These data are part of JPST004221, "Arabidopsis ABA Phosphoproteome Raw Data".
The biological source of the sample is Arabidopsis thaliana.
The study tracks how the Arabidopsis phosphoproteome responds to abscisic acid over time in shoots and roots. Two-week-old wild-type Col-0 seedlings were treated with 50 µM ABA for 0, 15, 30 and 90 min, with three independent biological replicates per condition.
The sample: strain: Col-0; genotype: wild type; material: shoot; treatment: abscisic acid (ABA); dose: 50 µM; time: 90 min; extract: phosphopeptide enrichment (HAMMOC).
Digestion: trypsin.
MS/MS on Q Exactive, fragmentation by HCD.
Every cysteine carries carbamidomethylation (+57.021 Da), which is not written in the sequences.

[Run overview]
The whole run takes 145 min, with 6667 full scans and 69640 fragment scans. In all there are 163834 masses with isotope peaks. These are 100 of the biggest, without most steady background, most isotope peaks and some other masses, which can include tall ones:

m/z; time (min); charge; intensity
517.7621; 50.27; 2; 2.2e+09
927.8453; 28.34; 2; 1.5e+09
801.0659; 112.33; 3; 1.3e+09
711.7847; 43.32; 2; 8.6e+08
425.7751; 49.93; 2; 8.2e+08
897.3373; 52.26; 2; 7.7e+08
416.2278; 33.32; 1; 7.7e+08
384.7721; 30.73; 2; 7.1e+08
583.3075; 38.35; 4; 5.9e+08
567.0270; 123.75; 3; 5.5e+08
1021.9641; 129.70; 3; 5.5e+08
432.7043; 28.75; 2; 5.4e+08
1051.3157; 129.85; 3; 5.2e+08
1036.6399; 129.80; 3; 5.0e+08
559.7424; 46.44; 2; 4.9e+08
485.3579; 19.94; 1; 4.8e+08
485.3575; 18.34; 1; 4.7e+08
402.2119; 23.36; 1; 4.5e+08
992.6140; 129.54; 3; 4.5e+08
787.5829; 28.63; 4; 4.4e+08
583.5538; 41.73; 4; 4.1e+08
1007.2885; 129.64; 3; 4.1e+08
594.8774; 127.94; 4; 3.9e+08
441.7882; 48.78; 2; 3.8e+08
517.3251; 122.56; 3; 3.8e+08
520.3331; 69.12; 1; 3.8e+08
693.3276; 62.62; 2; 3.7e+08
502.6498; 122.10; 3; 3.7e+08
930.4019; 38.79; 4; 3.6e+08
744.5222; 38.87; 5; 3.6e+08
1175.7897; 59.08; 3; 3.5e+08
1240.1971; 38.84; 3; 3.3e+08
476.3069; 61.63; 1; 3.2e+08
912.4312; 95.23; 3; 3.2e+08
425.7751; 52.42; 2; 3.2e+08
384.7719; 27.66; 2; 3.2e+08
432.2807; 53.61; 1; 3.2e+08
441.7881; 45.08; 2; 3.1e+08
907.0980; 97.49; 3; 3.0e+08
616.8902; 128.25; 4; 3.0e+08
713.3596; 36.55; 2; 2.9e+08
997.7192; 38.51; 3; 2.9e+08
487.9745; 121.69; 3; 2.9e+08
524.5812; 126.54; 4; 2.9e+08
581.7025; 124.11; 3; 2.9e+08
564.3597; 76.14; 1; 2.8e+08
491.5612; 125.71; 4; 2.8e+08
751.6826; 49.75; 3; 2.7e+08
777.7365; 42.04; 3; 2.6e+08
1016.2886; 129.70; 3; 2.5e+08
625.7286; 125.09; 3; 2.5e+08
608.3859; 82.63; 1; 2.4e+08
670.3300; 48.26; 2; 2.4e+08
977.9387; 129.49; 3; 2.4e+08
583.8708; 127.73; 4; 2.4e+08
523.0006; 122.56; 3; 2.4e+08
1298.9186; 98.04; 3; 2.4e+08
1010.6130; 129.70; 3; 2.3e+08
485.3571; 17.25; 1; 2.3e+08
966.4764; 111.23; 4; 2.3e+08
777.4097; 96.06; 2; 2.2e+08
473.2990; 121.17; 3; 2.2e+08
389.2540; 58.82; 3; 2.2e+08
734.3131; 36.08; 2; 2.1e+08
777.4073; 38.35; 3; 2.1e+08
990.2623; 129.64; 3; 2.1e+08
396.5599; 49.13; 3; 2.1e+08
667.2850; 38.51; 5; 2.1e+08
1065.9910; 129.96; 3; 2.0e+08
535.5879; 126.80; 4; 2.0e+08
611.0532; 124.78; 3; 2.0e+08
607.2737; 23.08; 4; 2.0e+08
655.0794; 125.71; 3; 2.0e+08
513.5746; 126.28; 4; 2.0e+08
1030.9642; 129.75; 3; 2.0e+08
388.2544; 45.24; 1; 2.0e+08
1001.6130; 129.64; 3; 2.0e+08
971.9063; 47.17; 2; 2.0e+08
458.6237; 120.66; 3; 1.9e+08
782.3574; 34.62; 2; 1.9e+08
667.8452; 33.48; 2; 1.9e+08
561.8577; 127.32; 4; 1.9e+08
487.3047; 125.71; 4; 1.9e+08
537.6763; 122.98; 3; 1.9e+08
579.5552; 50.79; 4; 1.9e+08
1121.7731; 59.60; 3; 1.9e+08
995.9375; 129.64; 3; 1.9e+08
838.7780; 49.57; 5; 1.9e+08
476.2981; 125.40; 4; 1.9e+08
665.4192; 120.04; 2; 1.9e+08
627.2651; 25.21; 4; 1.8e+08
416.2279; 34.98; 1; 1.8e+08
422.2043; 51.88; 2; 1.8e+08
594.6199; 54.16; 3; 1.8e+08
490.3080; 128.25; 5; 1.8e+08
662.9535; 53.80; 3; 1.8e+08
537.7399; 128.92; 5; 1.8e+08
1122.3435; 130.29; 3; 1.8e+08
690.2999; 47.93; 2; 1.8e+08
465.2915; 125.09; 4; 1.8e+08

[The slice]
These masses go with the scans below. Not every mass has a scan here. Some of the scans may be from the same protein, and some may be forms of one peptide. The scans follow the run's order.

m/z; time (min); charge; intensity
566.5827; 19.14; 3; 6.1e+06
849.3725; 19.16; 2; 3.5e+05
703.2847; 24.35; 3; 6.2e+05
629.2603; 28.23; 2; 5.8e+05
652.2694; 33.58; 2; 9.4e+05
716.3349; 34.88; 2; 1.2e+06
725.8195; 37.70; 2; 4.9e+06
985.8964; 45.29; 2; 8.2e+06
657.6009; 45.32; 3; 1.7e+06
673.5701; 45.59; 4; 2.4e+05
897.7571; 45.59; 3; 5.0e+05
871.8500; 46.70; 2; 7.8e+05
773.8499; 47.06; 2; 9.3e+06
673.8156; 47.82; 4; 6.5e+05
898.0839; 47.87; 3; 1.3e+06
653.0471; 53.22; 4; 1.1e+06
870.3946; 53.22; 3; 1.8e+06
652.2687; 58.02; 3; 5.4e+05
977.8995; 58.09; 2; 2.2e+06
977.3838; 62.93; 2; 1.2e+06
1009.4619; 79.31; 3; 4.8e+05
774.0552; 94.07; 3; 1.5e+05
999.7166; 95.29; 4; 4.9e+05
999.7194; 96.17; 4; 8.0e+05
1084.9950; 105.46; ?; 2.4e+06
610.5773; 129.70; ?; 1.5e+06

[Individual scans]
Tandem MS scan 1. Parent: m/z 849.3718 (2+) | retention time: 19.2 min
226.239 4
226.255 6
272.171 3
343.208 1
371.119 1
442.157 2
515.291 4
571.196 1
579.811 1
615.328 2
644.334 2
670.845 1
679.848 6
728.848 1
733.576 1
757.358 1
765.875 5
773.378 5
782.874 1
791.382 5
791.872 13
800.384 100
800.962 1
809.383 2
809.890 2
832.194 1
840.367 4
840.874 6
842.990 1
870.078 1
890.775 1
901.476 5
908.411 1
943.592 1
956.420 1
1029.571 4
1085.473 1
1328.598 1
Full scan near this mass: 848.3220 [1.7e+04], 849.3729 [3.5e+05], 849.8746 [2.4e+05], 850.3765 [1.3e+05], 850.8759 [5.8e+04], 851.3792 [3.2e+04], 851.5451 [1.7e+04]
Peptide call: S[+79.9663]GDEAEKKEETAAPR (99%)
Source protein: Calnexin homolog 1 (CNX1, P29402)
Peak annotations:
272.171 y(2)
343.208 y(3)
371.119 b(4)-H3PO4
442.157 b(5)-H3PO4
515.291 y(5)
571.196 b(6)-H3PO4
579.811 y(10)++
615.328 y(11)++
644.334 y(6)
670.845 y(12)-H2O++
679.848 y(12)++
728.848 y(13)-NH3++
757.358 y(14)-NH3++
765.875 y(14)++
773.378 y(7)
800.384 prec-H3PO4++
840.367 prec-H2O++
840.874 prec-H2O++ isotope
901.476 y(8)
956.420 b(9)-H3PO4
1029.571 y(9)
1085.473 b(10)-H3PO4
1328.598 b(13)-H3PO4

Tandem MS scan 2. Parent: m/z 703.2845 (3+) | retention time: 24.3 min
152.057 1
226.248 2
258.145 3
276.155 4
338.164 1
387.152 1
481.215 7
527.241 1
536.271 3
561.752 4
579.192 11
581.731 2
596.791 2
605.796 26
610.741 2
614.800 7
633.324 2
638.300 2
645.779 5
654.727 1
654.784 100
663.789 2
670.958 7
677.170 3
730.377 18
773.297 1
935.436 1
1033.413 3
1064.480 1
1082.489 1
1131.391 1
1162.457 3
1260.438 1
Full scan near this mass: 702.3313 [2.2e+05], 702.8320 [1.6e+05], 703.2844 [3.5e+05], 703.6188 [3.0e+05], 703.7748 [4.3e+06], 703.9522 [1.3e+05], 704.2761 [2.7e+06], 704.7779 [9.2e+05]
Peptide call: unknown

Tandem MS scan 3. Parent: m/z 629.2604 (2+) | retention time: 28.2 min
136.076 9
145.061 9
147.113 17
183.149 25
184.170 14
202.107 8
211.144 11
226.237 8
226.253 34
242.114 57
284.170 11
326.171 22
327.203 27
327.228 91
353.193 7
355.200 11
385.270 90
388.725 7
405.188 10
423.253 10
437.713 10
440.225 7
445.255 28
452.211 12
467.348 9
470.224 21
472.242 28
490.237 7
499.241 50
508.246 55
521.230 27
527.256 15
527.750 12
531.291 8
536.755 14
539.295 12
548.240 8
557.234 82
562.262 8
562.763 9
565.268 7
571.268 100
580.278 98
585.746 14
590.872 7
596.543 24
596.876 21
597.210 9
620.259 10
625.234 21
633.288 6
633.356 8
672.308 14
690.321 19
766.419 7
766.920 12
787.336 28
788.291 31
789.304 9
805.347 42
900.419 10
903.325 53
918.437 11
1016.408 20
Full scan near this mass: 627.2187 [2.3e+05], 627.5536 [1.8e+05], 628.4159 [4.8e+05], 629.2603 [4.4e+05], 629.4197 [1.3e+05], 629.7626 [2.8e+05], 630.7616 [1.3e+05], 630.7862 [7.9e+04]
Peptide call: SGPLDYSSS[+79.9663]HK (90%); SGPLDYSS[+79.9663]SHK (10%)
Source protein: Protein NAP1 (NAP1, Q5S2C4)
Peak annotations (first sequence):
136.076 immonium Y
145.061 b(2)
147.113 y(1)
183.149 int. PL-CO
211.144 int. PL
242.114 b(3)
284.170 y(2)
326.171 int. PLD
327.203 a(4)
353.193 y(3)-H3PO4
355.200 b(4)
440.225 y(4)-H3PO4
452.211 b(5)-H2O
470.224 b(5)
508.246 y(9)-H3PO4++
527.256 y(5)-H3PO4
536.755 y(10)-H3PO4++
557.234 y(9)++
580.278 prec-H3PO4++
585.746 y(10)++
620.259 prec-H2O++
625.234 y(5)
633.288 b(6)
690.321 y(6)-H3PO4
788.291 y(6)
805.347 y(7)-H3PO4
903.325 y(7)
918.437 y(8)-H3PO4
1016.408 y(8)

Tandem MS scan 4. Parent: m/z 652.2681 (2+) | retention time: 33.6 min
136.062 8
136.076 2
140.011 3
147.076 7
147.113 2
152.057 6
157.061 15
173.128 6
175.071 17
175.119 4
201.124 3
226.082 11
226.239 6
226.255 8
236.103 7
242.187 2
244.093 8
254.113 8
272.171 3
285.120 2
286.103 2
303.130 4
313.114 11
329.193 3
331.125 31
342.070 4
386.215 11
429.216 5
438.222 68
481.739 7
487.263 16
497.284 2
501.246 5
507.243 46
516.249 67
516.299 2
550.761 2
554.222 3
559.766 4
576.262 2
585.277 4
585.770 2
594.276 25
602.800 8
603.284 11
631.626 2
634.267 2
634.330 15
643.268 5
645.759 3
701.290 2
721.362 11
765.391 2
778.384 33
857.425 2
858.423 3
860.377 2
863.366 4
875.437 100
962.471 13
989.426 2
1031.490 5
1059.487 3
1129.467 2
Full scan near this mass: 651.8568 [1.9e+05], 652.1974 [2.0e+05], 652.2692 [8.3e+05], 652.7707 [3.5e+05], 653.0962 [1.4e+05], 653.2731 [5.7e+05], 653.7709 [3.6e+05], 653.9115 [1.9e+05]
Peptide call: SSS[+79.9663]SPGSFTGGPR (99%)
Source protein: At1g56020 (T6H22.18, Q9SGT0)
Peak annotations:
147.076 a(2)
157.061 b(2)-H2O
175.071 b(2)
175.119 y(1)
244.093 b(3)-H3PO4
272.171 y(2)
329.193 y(3)
331.125 b(4)-H3PO4
342.070 b(3)
386.215 y(4)
429.216 y(9)-H2O++
438.222 y(9)++
481.739 y(10)++
487.263 y(5)
516.249 y(11)-H3PO4++
559.766 y(12)-H3PO4++
603.284 prec-H3PO4++
634.330 y(6)
643.268 prec-H2O++
721.362 y(7)
778.384 y(8)
857.425 y(9)-H2O
875.437 y(9)
962.471 y(10)
1031.490 y(11)-H3PO4
1129.467 y(11)

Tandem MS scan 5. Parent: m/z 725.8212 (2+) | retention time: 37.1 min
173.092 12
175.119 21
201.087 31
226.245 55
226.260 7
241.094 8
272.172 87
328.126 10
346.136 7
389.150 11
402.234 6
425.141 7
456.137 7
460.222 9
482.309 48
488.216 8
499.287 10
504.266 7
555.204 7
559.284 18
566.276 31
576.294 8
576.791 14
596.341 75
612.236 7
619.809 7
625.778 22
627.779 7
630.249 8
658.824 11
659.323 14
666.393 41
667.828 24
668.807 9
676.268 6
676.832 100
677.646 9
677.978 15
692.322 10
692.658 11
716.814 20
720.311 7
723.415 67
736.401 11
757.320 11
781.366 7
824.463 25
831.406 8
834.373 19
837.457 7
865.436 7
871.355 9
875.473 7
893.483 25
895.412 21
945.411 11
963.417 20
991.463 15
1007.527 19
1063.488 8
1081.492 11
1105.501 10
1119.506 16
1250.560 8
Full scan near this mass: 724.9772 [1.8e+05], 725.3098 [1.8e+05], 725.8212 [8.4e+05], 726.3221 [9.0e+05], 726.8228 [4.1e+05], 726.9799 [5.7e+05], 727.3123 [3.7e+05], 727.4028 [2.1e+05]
Peptide call: GGSGSNS[+79.9663]TGPSPLPR (99%)
Source protein: Protein NAP1 (NAP1, Q5S2C4)
Peak annotations:
175.119 y(1)
241.094 b(4)-H2O
272.172 y(2)
328.126 b(5)-H2O
346.136 b(5)
482.309 y(4)
504.266 y(10)-H3PO4++
576.294 y(12)-H3PO4++
619.809 y(13)-H3PO4++
630.249 b(8)-H3PO4
666.393 y(6)
676.832 prec-H3PO4++
716.814 prec-H2O++
723.415 y(7)
824.463 y(8)
871.355 b(11)-H3PO4
893.483 y(9)-H3PO4
991.463 y(9)
1007.527 y(10)-H3PO4
1081.492 b(13)-H3PO4
1105.501 y(10)

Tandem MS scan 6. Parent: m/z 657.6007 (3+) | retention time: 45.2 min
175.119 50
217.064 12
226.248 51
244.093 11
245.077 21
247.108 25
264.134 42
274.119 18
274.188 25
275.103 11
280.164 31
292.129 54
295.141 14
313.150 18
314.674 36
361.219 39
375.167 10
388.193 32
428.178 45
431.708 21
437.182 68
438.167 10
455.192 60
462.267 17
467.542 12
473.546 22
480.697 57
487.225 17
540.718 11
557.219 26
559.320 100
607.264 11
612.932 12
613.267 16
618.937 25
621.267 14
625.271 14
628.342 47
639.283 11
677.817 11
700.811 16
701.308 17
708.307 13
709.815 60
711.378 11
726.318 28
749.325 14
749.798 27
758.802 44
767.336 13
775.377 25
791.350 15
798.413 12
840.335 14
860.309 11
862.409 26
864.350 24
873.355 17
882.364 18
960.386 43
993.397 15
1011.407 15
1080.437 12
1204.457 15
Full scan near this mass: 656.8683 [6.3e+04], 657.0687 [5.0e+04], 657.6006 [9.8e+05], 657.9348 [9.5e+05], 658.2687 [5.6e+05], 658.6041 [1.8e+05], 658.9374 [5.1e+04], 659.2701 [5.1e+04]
Peptide call: QYYPSQDESM[+15.9949]S[+79.9663]PTSVR (99%)
Source protein: Protein NAP1 (NAP1, Q5S2C4)
Peak annotations:
175.119 y(1)
244.093 int. QD
245.077 int. DE
264.134 a(2)
274.119 b(2)-H2O
274.188 y(2)
275.103 b(2)-NH3
280.164 y(5)++
292.129 b(2)
295.141 int. PSQ-H2O
313.150 int. PSQ
314.674 y(6)-H3PO4++
361.219 y(3)
388.193 y(7)-H3PO4++
428.178 y(7)-H2O++
431.708 y(8)-H3PO4++
437.182 y(7)++
438.167 b(3)-NH3
455.192 b(3)
462.267 y(4)
480.697 y(8)++
557.219 int. PSQDE
559.320 y(5)
621.267 b(5)-H2O
628.342 y(6)-H3PO4
639.283 b(5)
708.307 y(6)-H2O
709.815 y(13)-H3PO4++
726.318 y(6)
749.325 b(6)-H2O
749.798 y(13)-H2O++
758.802 y(13)++
767.336 b(6)
775.377 y(7)-H3PO4
791.350 y(14)-H3PO4++
840.335 y(14)++
862.409 y(8)-H3PO4
864.350 b(7)-H2O
873.355 y(7)
882.364 b(7)
960.386 y(8)
993.397 b(8)-H2O
1011.407 b(8)
1080.437 b(9)-H2O
1204.457 y(10)

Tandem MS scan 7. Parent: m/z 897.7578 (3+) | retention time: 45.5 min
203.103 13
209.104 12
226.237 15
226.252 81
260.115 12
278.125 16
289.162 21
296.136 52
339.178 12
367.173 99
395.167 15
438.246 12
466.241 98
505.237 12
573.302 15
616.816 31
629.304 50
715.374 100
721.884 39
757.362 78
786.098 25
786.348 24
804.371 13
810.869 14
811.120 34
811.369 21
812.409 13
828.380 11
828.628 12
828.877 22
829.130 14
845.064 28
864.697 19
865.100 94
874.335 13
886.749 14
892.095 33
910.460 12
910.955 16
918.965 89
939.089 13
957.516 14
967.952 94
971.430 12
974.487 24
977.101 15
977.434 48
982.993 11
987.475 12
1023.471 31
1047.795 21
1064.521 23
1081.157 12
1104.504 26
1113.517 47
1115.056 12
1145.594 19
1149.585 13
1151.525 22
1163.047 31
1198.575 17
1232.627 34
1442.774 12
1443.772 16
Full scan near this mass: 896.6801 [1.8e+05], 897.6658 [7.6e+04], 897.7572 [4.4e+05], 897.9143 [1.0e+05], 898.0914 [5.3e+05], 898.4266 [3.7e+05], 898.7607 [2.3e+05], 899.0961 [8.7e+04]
Peptide call: ASHAVYQPNGGS[+79.9663]PISSTNKPISENR (99%)
Source protein: 12-oxophytodienoate reductase 3 (OPR3, Q9FUP0)
Peak annotations:
209.104 int. HA
278.125 b(3)-H2O
289.162 y(2)
296.136 b(3)
339.178 a(4)
367.173 b(4)
438.246 a(5)
466.241 b(5)
505.237 y(4)
573.302 y(10)++
616.816 y(11)++
629.304 b(6)
715.374 y(6)
721.884 y(13)++
757.362 b(7)
845.064 y(23)+++
865.100 prec-H3PO4+++
918.965 y(18)-H3PO4++
957.516 y(8)
967.952 y(18)++
982.993 y(19)-H3PO4++
1023.471 y(19)-NH3++
1064.521 y(20)-H3PO4++
1104.504 y(20)-H2O++
1113.517 y(20)++
1145.594 y(10)
1149.585 y(22)-H3PO4++
1151.525 b(12)-H3PO4
1163.047 y(21)++
1198.575 y(22)++
1232.627 y(11)
1442.774 y(13)
1443.772 y(13) isotope

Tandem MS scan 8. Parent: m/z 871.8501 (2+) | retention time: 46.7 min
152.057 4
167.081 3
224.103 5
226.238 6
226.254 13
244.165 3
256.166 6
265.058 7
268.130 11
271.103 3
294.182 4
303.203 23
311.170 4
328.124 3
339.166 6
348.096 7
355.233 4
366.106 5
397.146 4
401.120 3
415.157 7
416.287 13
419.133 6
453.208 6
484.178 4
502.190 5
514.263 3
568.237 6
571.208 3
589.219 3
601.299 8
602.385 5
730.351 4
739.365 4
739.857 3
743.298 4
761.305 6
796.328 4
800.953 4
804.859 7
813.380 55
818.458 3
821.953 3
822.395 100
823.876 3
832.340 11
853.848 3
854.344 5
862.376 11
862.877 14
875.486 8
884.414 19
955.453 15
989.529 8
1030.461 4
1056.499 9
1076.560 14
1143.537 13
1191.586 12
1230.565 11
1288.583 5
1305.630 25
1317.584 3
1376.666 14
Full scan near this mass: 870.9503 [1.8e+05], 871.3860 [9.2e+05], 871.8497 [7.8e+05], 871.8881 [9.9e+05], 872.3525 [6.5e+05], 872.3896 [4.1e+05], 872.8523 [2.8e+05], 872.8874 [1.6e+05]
Peptide call: GSGS[+79.9663]GSSSTAAPDSGYFK (75%); GS[+79.9663]GSGSSSTAAPDSGYFK (15%); GSGSGS[+79.9663]SSTAAPDSGYFK (10%)
Source protein: Protein NAP1 (NAP1, Q5S2C4)
Peak annotations (first sequence):
271.103 b(4)-H3PO4
294.182 y(2)
328.124 b(5)-H3PO4
415.157 b(6)-H3PO4
502.190 b(7)-H3PO4
514.263 y(4)
589.219 b(8)-H3PO4
601.299 y(5)
761.305 b(10)-H3PO4
813.380 y(7)
832.340 b(11)-H3PO4
884.414 y(8)
955.453 y(9)
1056.499 y(10)
1143.537 y(11)
1230.565 y(12)

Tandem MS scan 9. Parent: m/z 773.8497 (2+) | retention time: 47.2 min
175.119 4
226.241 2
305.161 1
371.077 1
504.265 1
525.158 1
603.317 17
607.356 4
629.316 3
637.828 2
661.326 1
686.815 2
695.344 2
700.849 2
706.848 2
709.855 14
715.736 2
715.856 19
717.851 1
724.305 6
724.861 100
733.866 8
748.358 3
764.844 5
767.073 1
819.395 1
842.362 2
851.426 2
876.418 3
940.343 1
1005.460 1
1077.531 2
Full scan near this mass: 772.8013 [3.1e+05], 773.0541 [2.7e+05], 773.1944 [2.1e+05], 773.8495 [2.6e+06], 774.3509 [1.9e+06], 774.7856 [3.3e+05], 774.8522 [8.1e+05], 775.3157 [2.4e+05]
Peptide call: SSS[+79.9663]PTREDVSVFR (98%)
Source protein: RRM domain-containing protein (C24_LOCUS24749, A0A5S9YBN2)
Peak annotations:
175.119 y(1)
305.161 y(2)-NH3
504.265 y(8)++
603.317 y(10)++
607.356 y(5)
637.828 y(11)-H3PO4++
686.815 y(11)++
724.861 prec-H3PO4++
764.844 prec-H2O++
842.362 b(8)-H3PO4
851.426 y(7)
940.343 b(8)

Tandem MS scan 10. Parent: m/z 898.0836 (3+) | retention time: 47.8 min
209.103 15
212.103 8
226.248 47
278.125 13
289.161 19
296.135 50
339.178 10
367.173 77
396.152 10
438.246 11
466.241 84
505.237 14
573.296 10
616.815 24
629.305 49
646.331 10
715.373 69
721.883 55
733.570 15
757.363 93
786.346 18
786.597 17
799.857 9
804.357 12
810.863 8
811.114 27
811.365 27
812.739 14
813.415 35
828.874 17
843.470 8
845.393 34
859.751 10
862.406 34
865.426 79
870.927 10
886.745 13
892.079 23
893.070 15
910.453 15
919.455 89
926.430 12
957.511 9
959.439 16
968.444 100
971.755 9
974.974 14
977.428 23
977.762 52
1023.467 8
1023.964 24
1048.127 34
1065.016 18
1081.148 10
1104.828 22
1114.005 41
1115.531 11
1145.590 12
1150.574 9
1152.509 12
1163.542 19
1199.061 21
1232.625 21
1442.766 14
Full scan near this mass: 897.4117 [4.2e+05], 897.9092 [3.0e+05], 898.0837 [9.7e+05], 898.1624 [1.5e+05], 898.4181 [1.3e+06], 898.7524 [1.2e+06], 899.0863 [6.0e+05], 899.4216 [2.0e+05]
Relative to scan 7, the neutral mass is about 0.98 Da heavier. Recurring here: scan 7's y(6), y(8), y(10), y(10)++, y(11), y(11)++, y(13) and y(13)++. Shifted by that mass, divided by the ion's charge: scan 7's y(18)++ to 968.444, y(20)++ to 1114.005, y(21)++ to 1163.542, y(22)++ to 1199.061, y(23)+++ to 845.393.
Peptide call: ASHAVYQPN[+0.9840]GGS[+79.9663]PISSTNKPISENR (90%)
Source protein: 12-oxophytodienoate reductase 3 (OPR3, Q9FUP0)
Peak annotations:
209.103 int. HA
278.125 b(3)-H2O
289.161 y(2)
296.135 b(3)
339.178 a(4)
367.173 b(4)
438.246 a(5)
466.241 b(5)
505.237 y(4)
573.296 y(10)++
616.815 y(11)++
629.305 b(6)
715.373 y(6)
721.883 y(13)++
757.363 b(7)
813.415 y(16)-H3PO4++
843.470 y(7)
845.393 y(23)+++
862.406 y(16)++
865.426 prec-H3PO4+++
870.927 y(17)-H3PO4++
892.079 prec-H2O+++
919.455 y(18)-H3PO4++
957.511 y(8)
959.439 y(18)-H2O++
968.444 y(18)++
1023.467 y(19)-H2O++
1023.964 y(19)-NH3++
1065.016 y(20)-H3PO4++
1114.005 y(20)++
1145.590 y(10)
1152.509 b(12)-H3PO4
1163.542 y(21)++
1199.061 y(22)++
1232.625 y(11)
1442.766 y(13)

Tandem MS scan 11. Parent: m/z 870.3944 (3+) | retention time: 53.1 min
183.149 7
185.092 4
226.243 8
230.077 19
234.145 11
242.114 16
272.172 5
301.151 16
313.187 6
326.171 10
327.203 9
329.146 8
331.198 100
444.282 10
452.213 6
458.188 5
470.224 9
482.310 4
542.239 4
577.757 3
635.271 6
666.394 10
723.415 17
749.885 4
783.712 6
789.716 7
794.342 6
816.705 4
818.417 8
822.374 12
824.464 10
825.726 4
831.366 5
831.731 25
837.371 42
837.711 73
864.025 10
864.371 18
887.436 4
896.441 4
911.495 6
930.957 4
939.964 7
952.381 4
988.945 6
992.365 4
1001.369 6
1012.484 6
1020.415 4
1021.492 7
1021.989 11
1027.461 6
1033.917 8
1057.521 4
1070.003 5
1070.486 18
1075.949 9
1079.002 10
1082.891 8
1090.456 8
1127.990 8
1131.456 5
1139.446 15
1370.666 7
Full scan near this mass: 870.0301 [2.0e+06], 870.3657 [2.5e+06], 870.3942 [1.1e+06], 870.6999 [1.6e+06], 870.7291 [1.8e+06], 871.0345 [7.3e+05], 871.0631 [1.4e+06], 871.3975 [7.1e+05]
Compared with scan 5, this peptide measures about 1158.53 Da heavier. The peaks in common include that scan's y(2), y(4), y(6), y(7) and y(8).
Peptide call: SGPLDYSS[+79.9663]SHKGGSGSNSTGPSPLPR (55%); SGPLDYSSS[+79.9663]HKGGSGSNSTGPSPLPR (40%)
Source protein: Protein NAP1 (NAP1, Q5S2C4)
Peak annotations (first sequence):
242.114 b(3)
272.172 y(2)
326.171 int. PLD
452.213 b(5)-H2O
470.224 b(5)
482.310 y(4)
666.394 y(6)
723.415 y(7)
749.885 y(16)++
818.417 y(17)++
822.374 y(24)+++
824.464 y(8)
896.441 y(19)-H3PO4++
911.495 y(9)
939.964 y(20)-H3PO4++
988.945 y(20)++
1021.492 y(21)-H3PO4++
1021.989 y(21)-H3PO4++ isotope
1070.486 y(21)++
1079.002 y(22)-H3PO4++
1127.990 y(22)++
1370.666 y(15)

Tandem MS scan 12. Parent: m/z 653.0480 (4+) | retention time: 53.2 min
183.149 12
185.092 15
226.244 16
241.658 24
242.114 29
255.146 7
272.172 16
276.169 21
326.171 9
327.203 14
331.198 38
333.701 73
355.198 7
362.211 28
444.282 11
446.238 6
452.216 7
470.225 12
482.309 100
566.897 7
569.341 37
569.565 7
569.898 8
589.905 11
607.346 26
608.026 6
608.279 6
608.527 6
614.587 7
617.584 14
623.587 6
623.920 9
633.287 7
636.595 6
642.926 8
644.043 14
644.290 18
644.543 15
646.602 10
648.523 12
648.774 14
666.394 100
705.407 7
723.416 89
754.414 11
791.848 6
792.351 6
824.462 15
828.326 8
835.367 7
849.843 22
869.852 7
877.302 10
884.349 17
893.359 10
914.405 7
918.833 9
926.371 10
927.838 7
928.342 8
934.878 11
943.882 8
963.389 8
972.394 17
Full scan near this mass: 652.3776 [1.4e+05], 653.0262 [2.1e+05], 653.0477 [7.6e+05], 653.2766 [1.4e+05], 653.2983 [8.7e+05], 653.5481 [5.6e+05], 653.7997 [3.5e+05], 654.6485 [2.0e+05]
Peptide call: SGPLDYSS[+79.9663]SHKGGSGSNSTGPSPLPR (25%); SGPLDYSSS[+79.9663]HKGGSGSNSTGPSPLPR (25%); SGPLDYS[+79.9663]SSHKGGSGSNSTGPSPLPR (15%); SGPLDYSSSHKGGS[+79.9663]GSNSTGPSPLPR (15%); none of these (20%)
Source protein: Protein NAP1 (NAP1, Q5S2C4), if the peptide is right
Peak annotations (first sequence):
185.092 int. PS
241.658 y(4)++
242.114 b(3)
255.146 y(2)-NH3
272.172 y(2)
276.169 y(5)-H2O++
326.171 int. PLD
327.203 a(4)
333.701 y(6)++
355.198 b(4)
362.211 y(7)++
452.216 b(5)-H2O
470.225 b(5)
482.309 y(4)
566.897 b(17)+++
569.341 y(5)
633.287 b(6)
666.394 y(6)
705.407 y(7)-H2O
723.416 y(7)
824.462 y(8)
849.843 b(17)++
884.349 b(18)-H2O++
893.359 b(18)++
934.878 b(19)-H2O++
943.882 b(19)++
963.389 b(20)-H2O++
972.394 b(20)++

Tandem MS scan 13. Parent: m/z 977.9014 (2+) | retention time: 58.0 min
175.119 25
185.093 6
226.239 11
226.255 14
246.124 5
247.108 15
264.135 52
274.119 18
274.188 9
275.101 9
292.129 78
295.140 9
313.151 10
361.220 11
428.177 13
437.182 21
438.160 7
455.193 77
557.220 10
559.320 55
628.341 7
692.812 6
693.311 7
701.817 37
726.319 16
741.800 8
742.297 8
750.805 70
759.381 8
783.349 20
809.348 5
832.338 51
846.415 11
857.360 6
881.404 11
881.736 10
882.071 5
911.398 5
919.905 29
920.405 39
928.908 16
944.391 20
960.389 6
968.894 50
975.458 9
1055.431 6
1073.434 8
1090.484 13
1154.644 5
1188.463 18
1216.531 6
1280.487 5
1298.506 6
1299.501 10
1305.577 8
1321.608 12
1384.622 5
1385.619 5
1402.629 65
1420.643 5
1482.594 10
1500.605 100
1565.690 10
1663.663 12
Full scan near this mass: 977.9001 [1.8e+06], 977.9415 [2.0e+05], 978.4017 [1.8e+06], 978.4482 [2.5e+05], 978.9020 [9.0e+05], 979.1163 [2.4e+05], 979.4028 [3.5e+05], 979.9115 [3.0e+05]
Relative to scan 6, the neutral mass is about 15.99 Da lighter. Shared peaks include scan 6's b(2), b(3), y(1), y(2), y(3), y(5) and y(6). Shifted by that mass, divided by the ion's charge: scan 6's y(7) to 857.360, y(8) to 944.391, y(10) to 1188.463, y(13)++ to 750.805, y(14)++ to 832.338.
Peptide call: QYYPSQDESMS[+79.9663]PTSVR (99%)
Source protein: Protein NAP1 (NAP1, Q5S2C4)
Peak annotations:
175.119 y(1)
185.093 int. PS
264.135 a(2)
274.119 b(2)-H2O
274.188 y(2)
275.101 b(2)-NH3
292.129 b(2)
295.140 int. PSQ-H2O
313.151 int. PSQ
361.220 y(3)
428.177 int. PSQD
437.182 b(3)-H2O
455.193 b(3)
557.220 int. PSQDE
559.320 y(5)
628.341 y(6)-H3PO4
701.817 y(13)-H3PO4++
726.319 y(6)
741.800 y(13)-H2O++
742.297 y(13)-NH3++
750.805 y(13)++
759.381 y(7)-H3PO4
783.349 y(14)-H3PO4++
832.338 y(14)++
846.415 y(8)-H3PO4
857.360 y(7)
928.908 prec-H3PO4++
944.391 y(8)
968.894 prec-H2O++
975.458 y(9)-H3PO4
1055.431 y(9)-H2O
1073.434 y(9)
1090.484 y(10)-H3PO4
1188.463 y(10)
1298.506 b(11)-H3PO4
1299.501 y(11)-NH3
1305.577 y(12)-H3PO4
1402.629 y(13)-H3PO4
1482.594 y(13)-H2O
1500.605 y(13)
1565.690 y(14)-H3PO4
1663.663 y(14)

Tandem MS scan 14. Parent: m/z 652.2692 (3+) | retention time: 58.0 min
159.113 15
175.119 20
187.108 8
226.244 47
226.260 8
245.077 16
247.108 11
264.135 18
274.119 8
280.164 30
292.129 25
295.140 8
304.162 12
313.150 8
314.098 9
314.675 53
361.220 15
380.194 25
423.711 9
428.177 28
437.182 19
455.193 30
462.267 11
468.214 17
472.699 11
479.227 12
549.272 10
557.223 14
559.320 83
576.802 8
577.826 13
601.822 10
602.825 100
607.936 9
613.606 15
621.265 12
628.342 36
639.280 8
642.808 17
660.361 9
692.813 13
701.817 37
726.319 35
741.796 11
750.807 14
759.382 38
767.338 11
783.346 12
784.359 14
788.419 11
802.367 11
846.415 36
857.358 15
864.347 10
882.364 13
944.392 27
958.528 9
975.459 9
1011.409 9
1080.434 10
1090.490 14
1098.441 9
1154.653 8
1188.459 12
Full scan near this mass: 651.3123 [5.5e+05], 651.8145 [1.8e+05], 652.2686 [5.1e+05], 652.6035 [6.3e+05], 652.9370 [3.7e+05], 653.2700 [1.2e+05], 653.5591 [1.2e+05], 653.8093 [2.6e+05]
Same neutral mass as scan 13, at another charge and at about the same time. Recurring here: that scan's y(1), y(3), y(5), y(6), y(7), y(8), y(10) and y(13)++.
Peptide call: QYYPSQDESMS[+79.9663]PTSVR (99%)
Source protein: Protein NAP1 (NAP1, Q5S2C4)
Peak annotations:
159.113 int. SV-CO
175.119 y(1)
187.108 int. SV
245.077 int. DE
264.135 a(2)
274.119 b(2)-H2O
280.164 y(5)++
292.129 b(2)
295.140 int. PSQ-H2O
313.150 int. PSQ
314.675 y(6)-H3PO4++
361.220 y(3)
380.194 y(7)-H3PO4++
423.711 y(8)-H3PO4++
428.177 int. PSQD
437.182 b(3)-H2O
455.193 b(3)
462.267 y(4)
472.699 y(8)++
557.223 int. PSQDE
559.320 y(5)
621.265 b(5)-H2O
628.342 y(6)-H3PO4
639.280 b(5)
701.817 y(13)-H3PO4++
726.319 y(6)
741.796 y(13)-H2O++
750.807 y(13)++
759.382 y(7)-H3PO4
767.338 b(6)
783.346 y(14)-H3PO4++
846.415 y(8)-H3PO4
857.358 y(7)
864.347 b(7)-H2O
882.364 b(7)
944.392 y(8)
975.459 y(9)-H3PO4
1011.409 b(8)
1080.434 b(9)-H2O
1090.490 y(10)-H3PO4
1098.441 b(9)
1188.459 y(10)

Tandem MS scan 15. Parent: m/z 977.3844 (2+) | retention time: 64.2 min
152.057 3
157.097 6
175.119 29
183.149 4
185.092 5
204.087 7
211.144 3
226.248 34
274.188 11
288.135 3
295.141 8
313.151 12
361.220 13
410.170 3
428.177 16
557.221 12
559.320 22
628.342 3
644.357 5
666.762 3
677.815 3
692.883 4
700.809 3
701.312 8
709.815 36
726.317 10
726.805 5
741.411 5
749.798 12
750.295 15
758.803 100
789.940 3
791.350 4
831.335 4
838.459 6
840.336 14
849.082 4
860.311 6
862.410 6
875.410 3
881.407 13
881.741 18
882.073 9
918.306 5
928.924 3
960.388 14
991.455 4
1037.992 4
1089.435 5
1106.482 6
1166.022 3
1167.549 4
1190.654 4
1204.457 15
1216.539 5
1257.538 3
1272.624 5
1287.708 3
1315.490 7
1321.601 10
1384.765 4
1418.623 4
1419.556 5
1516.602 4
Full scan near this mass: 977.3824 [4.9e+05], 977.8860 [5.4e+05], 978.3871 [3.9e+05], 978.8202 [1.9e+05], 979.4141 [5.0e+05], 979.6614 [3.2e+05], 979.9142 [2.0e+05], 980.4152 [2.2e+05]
Against scan 6, this peptide measures about 17.03 Da lighter. The peaks in common include that scan's y(2), y(3), y(5), y(6), y(8), y(10), y(13)++ and y(14)++.
Peptide call: [-17.0265]-QYYPSQDESM[+15.9949]S[+79.9663]PTSVR (99%)
Source protein: Protein NAP1 (NAP1, Q5S2C4)
Peak annotations:
157.097 int. PS-CO
175.119 y(1)
185.092 int. PS
274.188 y(2)
295.141 int. PSQ-H2O
313.151 int. PSQ
361.220 y(3)
410.170 a(3)
428.177 int. PSQD
557.221 int. PSQDE
559.320 y(5)
628.342 y(6)-H3PO4
666.762 y(11)++
709.815 y(13)-H3PO4++
726.317 y(6)
726.805 y(13)-CH4SO++
749.798 y(13)-H2O++
750.295 y(13)-H2O++ isotope
758.803 y(13)++
791.350 y(14)-H3PO4++
831.335 y(14)-H2O++
840.336 y(14)++
862.410 y(8)-H3PO4
960.388 y(8)
991.455 y(9)-H3PO4
1089.435 y(9)
1106.482 y(10)-H3PO4
1204.457 y(10)
1315.490 y(11)-NH3
1418.623 y(13)-H3PO4
1419.556 y(12)
1516.602 y(13)

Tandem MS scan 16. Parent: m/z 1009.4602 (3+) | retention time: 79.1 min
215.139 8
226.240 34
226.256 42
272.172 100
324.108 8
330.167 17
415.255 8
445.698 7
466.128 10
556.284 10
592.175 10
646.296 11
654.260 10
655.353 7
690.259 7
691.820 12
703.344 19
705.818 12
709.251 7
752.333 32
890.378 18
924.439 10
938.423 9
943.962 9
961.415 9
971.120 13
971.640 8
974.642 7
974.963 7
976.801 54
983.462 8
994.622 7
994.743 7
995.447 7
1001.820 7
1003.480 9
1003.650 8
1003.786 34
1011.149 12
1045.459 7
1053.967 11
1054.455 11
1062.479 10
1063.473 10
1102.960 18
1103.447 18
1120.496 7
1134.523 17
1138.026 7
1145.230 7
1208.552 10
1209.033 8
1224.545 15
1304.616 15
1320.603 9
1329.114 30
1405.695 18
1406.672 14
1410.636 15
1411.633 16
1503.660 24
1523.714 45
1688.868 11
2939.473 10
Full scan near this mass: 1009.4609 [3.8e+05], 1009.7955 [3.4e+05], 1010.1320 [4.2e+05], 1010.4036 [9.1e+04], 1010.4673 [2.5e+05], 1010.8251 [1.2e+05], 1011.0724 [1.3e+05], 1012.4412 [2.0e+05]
Peptide call: ITDITDQHGNEWLPDSAATAHVTNS[+79.9663]PR (95%)
Source protein: Putative retroelement pol polyprotein (At2g06950, Q9SLL4)
Peak annotations:
215.139 b(2)
272.172 y(2)
330.167 b(3)
445.698 y(7)++
556.284 y(5)-H3PO4
646.296 y(12)++
654.260 y(5)
655.353 y(6)-H3PO4
703.344 y(14)-H3PO4++
705.818 b(12)++
752.333 y(14)++
890.378 y(7)
924.439 b(8)
938.423 b(17)-H2O++
961.415 y(8)
976.801 prec-H3PO4+++
1003.786 prec-NH3+++
1045.459 y(9)-NH3
1062.479 y(9)
1063.473 y(9) isotope
1120.496 y(20)++
1224.545 b(11)
1329.114 b(25)-H3PO4++
1405.695 y(14)-H3PO4
1410.636 b(12)
1411.633 b(12) isotope
1503.660 y(14)
1523.714 b(13)

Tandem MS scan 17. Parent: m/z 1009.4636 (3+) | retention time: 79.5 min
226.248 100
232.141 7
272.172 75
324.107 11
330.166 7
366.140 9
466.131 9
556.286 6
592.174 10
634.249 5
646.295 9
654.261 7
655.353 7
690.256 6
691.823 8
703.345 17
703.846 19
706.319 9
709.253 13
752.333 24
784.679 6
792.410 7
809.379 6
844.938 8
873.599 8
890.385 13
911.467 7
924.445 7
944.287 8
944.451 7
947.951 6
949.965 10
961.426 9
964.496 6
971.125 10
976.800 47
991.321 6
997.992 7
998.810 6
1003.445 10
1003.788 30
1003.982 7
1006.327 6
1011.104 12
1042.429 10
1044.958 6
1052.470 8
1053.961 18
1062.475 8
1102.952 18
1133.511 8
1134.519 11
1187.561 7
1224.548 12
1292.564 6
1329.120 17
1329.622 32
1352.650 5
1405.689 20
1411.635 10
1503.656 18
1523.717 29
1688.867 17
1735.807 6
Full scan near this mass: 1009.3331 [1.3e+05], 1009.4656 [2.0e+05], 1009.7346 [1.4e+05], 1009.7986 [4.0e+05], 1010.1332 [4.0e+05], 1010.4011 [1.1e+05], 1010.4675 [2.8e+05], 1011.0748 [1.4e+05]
Same precursor as scan 16 and at about the same time. The peaks in common include scan 16's y(2), y(5), y(7), y(8), y(9), y(12)++, y(14) and y(14)++.
Peptide call: ITDITDQHGNEWLPDSAATAHVTNS[+79.9663]PR (95%)
Source protein: Putative retroelement pol polyprotein (At2g06950, Q9SLL4)
Peak annotations:
272.172 y(2)
330.166 b(3)
556.286 y(5)-H3PO4
646.295 y(12)++
654.261 y(5)
655.353 y(6)-H3PO4
703.345 y(14)-H3PO4++
703.846 y(14)-H3PO4++ isotope
752.333 y(14)++
792.410 y(7)-H3PO4
890.385 y(7)
924.445 b(8)
961.426 y(8)
964.496 y(9)-H3PO4
976.800 prec-H3PO4+++
1003.788 prec-NH3+++
1062.475 y(9)
1133.511 y(10)
1134.519 y(10) isotope
1224.548 b(11)
1292.564 y(23)++
1329.120 b(25)-H3PO4++
1329.622 b(25)-H3PO4++ isotope
1405.689 y(14)-H3PO4
1503.656 y(14)
1523.717 b(13)
1735.807 b(15)

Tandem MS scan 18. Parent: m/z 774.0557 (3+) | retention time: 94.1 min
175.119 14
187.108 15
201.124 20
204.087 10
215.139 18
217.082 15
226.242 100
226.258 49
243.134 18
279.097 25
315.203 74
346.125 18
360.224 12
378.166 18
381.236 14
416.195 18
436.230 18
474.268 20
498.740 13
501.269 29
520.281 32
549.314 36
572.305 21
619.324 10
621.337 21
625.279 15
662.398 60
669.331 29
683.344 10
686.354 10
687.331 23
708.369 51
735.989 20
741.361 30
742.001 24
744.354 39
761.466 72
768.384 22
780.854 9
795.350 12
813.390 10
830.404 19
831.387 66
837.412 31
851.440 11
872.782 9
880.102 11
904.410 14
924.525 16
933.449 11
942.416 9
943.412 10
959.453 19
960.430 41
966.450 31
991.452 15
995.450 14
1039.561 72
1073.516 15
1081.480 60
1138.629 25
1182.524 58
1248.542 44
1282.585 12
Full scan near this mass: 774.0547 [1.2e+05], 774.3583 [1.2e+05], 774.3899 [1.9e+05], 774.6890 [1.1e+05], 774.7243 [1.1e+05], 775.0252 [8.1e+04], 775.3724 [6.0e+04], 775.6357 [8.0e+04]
Peptide call: GAHGIIIVYDVTDEESFNNVK (99%)
Source protein: Ras-related protein RABD2a (RABD2A, P28188)
Peak annotations:
346.125 int. TDE
360.224 y(3)
378.166 int. VYD
381.236 b(8)++
436.230 b(5)
474.268 y(4)
520.281 b(10)++
549.314 b(6)
621.337 y(5)
662.398 b(7)
708.369 y(6)
761.466 b(8)
768.384 prec-NH3+++
837.412 y(7)
924.525 b(9)
966.450 y(8)
1039.561 b(10)
1081.480 y(9)
1138.629 b(11)
1182.524 y(10)
Probably mixed in: M[+15.9949]GINPIMMSAGELESGNAGEPAK, charge 3, m/z 774.03; its peaks: y(3) 315.203, y(5) 501.269, y(6) 572.305, y(9) 830.404, b(8) 904.410, b(12) 1248.542

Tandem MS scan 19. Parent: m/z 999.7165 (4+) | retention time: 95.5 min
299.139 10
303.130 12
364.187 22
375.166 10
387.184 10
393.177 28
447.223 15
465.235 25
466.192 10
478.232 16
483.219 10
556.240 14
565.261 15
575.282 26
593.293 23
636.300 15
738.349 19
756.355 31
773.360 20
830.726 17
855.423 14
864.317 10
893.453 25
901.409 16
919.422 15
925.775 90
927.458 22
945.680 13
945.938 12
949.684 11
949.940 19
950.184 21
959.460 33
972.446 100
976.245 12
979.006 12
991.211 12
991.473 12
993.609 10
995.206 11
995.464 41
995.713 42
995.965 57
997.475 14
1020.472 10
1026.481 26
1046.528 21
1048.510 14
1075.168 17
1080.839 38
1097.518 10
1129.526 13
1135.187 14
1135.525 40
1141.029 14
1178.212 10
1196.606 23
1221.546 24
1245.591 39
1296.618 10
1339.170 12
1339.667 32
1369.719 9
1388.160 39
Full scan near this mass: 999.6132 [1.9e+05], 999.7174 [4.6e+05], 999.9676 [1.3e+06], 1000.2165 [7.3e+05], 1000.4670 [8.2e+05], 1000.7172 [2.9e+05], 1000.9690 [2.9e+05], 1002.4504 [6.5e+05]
Peptide call: SIYTQYYSNTPSTPLSTAS[+79.9663]PYHSPSVSLIHASPSM[+15.9949]K (50%); SIYTQYYSNTPSTPLS[+79.9663]TASPYHSPSVSLIHASPSM[+15.9949]K (25%); SIYTQYYSNTPSTPLST[+79.9663]ASPYHSPSVSLIHASPSM[+15.9949]K (10%); none of these (15%)
Source protein: Protein NAP1 (NAP1, Q5S2C4)
Peak annotations (first sequence):
303.130 int. SNT
364.187 b(3)
375.166 int. YTQ-H2O
387.184 y(7)++
393.177 int. YTQ
447.223 b(4)-H2O
465.235 b(4)
466.192 int. YSNT
478.232 y(4)
556.240 int. YTQY
565.261 y(5)
575.282 b(5)-H2O
593.293 b(5)
636.300 y(6)
738.349 b(6)-H2O
756.355 b(6)
773.360 y(7)
830.726 y(23)+++
901.409 b(7)-H2O
919.422 b(7)
925.775 y(26)+++
927.458 y(17)++
949.684 y(34)++++
949.940 y(34)++++ isotope
950.184 y(34)++++ 2nd isotope
959.460 y(27)+++
995.206 prec-H2O++++
995.464 prec-NH3++++
995.713 prec-NH3++++ isotope
995.965 prec-NH3++++ 2nd isotope
997.475 y(28)+++
1026.481 y(29)+++
1080.839 y(30)+++
1135.187 y(31)+++
1135.525 y(31)+++ isotope
1196.606 y(23)-H3PO4++
1221.546 b(10)
1245.591 y(23)++
1339.170 y(26)-H3PO4++
1339.667 y(26)-H3PO4++ isotope
1369.719 y(13)
1388.160 y(26)++

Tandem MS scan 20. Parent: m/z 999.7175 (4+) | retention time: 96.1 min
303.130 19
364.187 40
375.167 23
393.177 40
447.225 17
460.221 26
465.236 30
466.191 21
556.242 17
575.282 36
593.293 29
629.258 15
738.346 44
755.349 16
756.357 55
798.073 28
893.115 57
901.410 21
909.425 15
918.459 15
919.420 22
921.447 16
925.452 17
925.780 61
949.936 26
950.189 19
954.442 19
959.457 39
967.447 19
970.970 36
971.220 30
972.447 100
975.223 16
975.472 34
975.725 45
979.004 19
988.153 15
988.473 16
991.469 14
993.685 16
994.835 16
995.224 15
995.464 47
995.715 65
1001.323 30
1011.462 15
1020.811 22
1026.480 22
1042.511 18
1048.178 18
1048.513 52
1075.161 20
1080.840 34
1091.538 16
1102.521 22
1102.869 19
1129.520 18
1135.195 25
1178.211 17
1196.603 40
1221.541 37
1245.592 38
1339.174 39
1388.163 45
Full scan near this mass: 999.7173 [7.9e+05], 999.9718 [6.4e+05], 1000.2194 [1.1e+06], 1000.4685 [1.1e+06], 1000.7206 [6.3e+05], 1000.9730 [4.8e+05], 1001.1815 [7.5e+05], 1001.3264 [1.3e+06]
Peptide call: SIYTQYYSNTPSTPLSTASPYHSPSVSLIHAS[+79.9663]PSM[+15.9949]K (55%); SIYTQYYSNTPSTPLSTASPYHS[+79.9663]PSVSLIHASPSM[+15.9949]K (15%); SIYTQYYSNTPSTPLSTASPYHSPSVSLIHASPS[+79.9663]M[+15.9949]K (10%); SIYTQYYSNTPSTPLSTASPYHSPSVS[+79.9663]LIHASPSM[+15.9949]K (5%); none of these (15%)
Source protein: Protein NAP1 (NAP1, Q5S2C4)
Peak annotations (first sequence):
303.130 int. SNT
364.187 b(3)
375.167 int. YTQ-H2O
393.177 int. YTQ
447.225 b(4)-H2O
460.221 y(4)-H2O
465.236 b(4)
466.191 int. YSNT
556.242 int. YTQY
575.282 b(5)-H2O
593.293 b(5)
738.346 b(6)-H2O
755.349 y(7)-H3PO4
756.357 b(6)
901.410 b(7)-H2O
918.459 y(17)-H3PO4++
919.420 b(7)
925.780 y(26)+++
959.457 y(27)+++
967.447 y(17)++
975.223 prec-H3PO4++++
975.472 prec-H3PO4++++ isotope
975.725 prec-H3PO4++++ 2nd isotope
995.224 prec-H2O++++
995.464 prec-NH3++++
995.715 prec-NH3++++ isotope
1026.480 y(29)+++
1080.840 y(30)+++
1091.538 y(21)-H3PO4++
1135.195 y(31)+++
1196.603 y(23)-H3PO4++
1221.541 b(10)
1245.592 y(23)++
1339.174 y(26)-H3PO4++
1388.163 y(26)++

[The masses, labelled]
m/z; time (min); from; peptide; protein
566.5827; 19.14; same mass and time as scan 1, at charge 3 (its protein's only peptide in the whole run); S[+79.9663]GDEAEKKEETAAPR; CNX1 (rests on one peptide)
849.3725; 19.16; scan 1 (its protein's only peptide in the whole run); S[+79.9663]GDEAEKKEETAAPR; CNX1 (rests on one peptide)
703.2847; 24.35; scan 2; unlabelled; -
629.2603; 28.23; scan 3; SGPLDYSSS[+79.9663]HK (site uncertain); NAP1
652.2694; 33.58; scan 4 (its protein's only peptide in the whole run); SSS[+79.9663]SPGSFTGGPR; T6H22.18 (rests on one peptide)
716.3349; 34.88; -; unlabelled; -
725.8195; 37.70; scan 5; GGSGSNS[+79.9663]TGPSPLPR; NAP1
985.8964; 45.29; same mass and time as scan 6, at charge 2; QYYPSQDESM[+15.9949]S[+79.9663]PTSVR; NAP1
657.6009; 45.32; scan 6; QYYPSQDESM[+15.9949]S[+79.9663]PTSVR; NAP1
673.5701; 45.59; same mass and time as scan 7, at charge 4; ASHAVYQPNGGS[+79.9663]PISSTNKPISENR; OPR3
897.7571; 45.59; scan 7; ASHAVYQPNGGS[+79.9663]PISSTNKPISENR; OPR3
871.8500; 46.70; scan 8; GSGS[+79.9663]GSSSTAAPDSGYFK (site uncertain); NAP1
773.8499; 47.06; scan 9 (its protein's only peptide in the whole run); SSS[+79.9663]PTREDVSVFR; RRM domain-containing protein (A0A5S9YBN2) (rests on one peptide)
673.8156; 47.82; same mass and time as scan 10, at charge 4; ASHAVYQPN[+0.9840]GGS[+79.9663]PISSTNKPISENR; OPR3
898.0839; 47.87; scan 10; ASHAVYQPN[+0.9840]GGS[+79.9663]PISSTNKPISENR; OPR3
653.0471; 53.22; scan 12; SGPLDYSS[+79.9663]SHKGGSGSNSTGPSPLPR (only a guess); NAP1, if the peptide is right
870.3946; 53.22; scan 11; SGPLDYSS[+79.9663]SHKGGSGSNSTGPSPLPR (site uncertain); NAP1
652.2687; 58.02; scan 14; QYYPSQDESMS[+79.9663]PTSVR; NAP1
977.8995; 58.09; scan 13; QYYPSQDESMS[+79.9663]PTSVR; NAP1
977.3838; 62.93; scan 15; [-17.0265]-QYYPSQDESM[+15.9949]S[+79.9663]PTSVR; NAP1
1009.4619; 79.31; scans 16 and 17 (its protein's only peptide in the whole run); ITDITDQHGNEWLPDSAATAHVTNS[+79.9663]PR; Putative retroelement pol polyprotein (Q9SLL4) (rests on one peptide)
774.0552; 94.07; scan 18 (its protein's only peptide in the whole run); GAHGIIIVYDVTDEESFNNVK; RABD2A (rests on one peptide)
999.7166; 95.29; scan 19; SIYTQYYSNTPSTPLSTAS[+79.9663]PYHSPSVSLIHASPSM[+15.9949]K (site uncertain); NAP1
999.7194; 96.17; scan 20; SIYTQYYSNTPSTPLSTASPYHSPSVSLIHAS[+79.9663]PSM[+15.9949]K (site uncertain); NAP1
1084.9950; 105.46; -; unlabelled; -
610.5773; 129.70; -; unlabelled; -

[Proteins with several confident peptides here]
- Scans 3, 5, 6, 8, 11, 13, 14, 15, 19 and 20: 6 peptides of Protein NAP1 (NAP1, Q5S2C4). These scans cover residues 6-21, 1287-1322, 1330-1347 and 1385-1410 of its 1425 residues. Scan 12 may belong here too.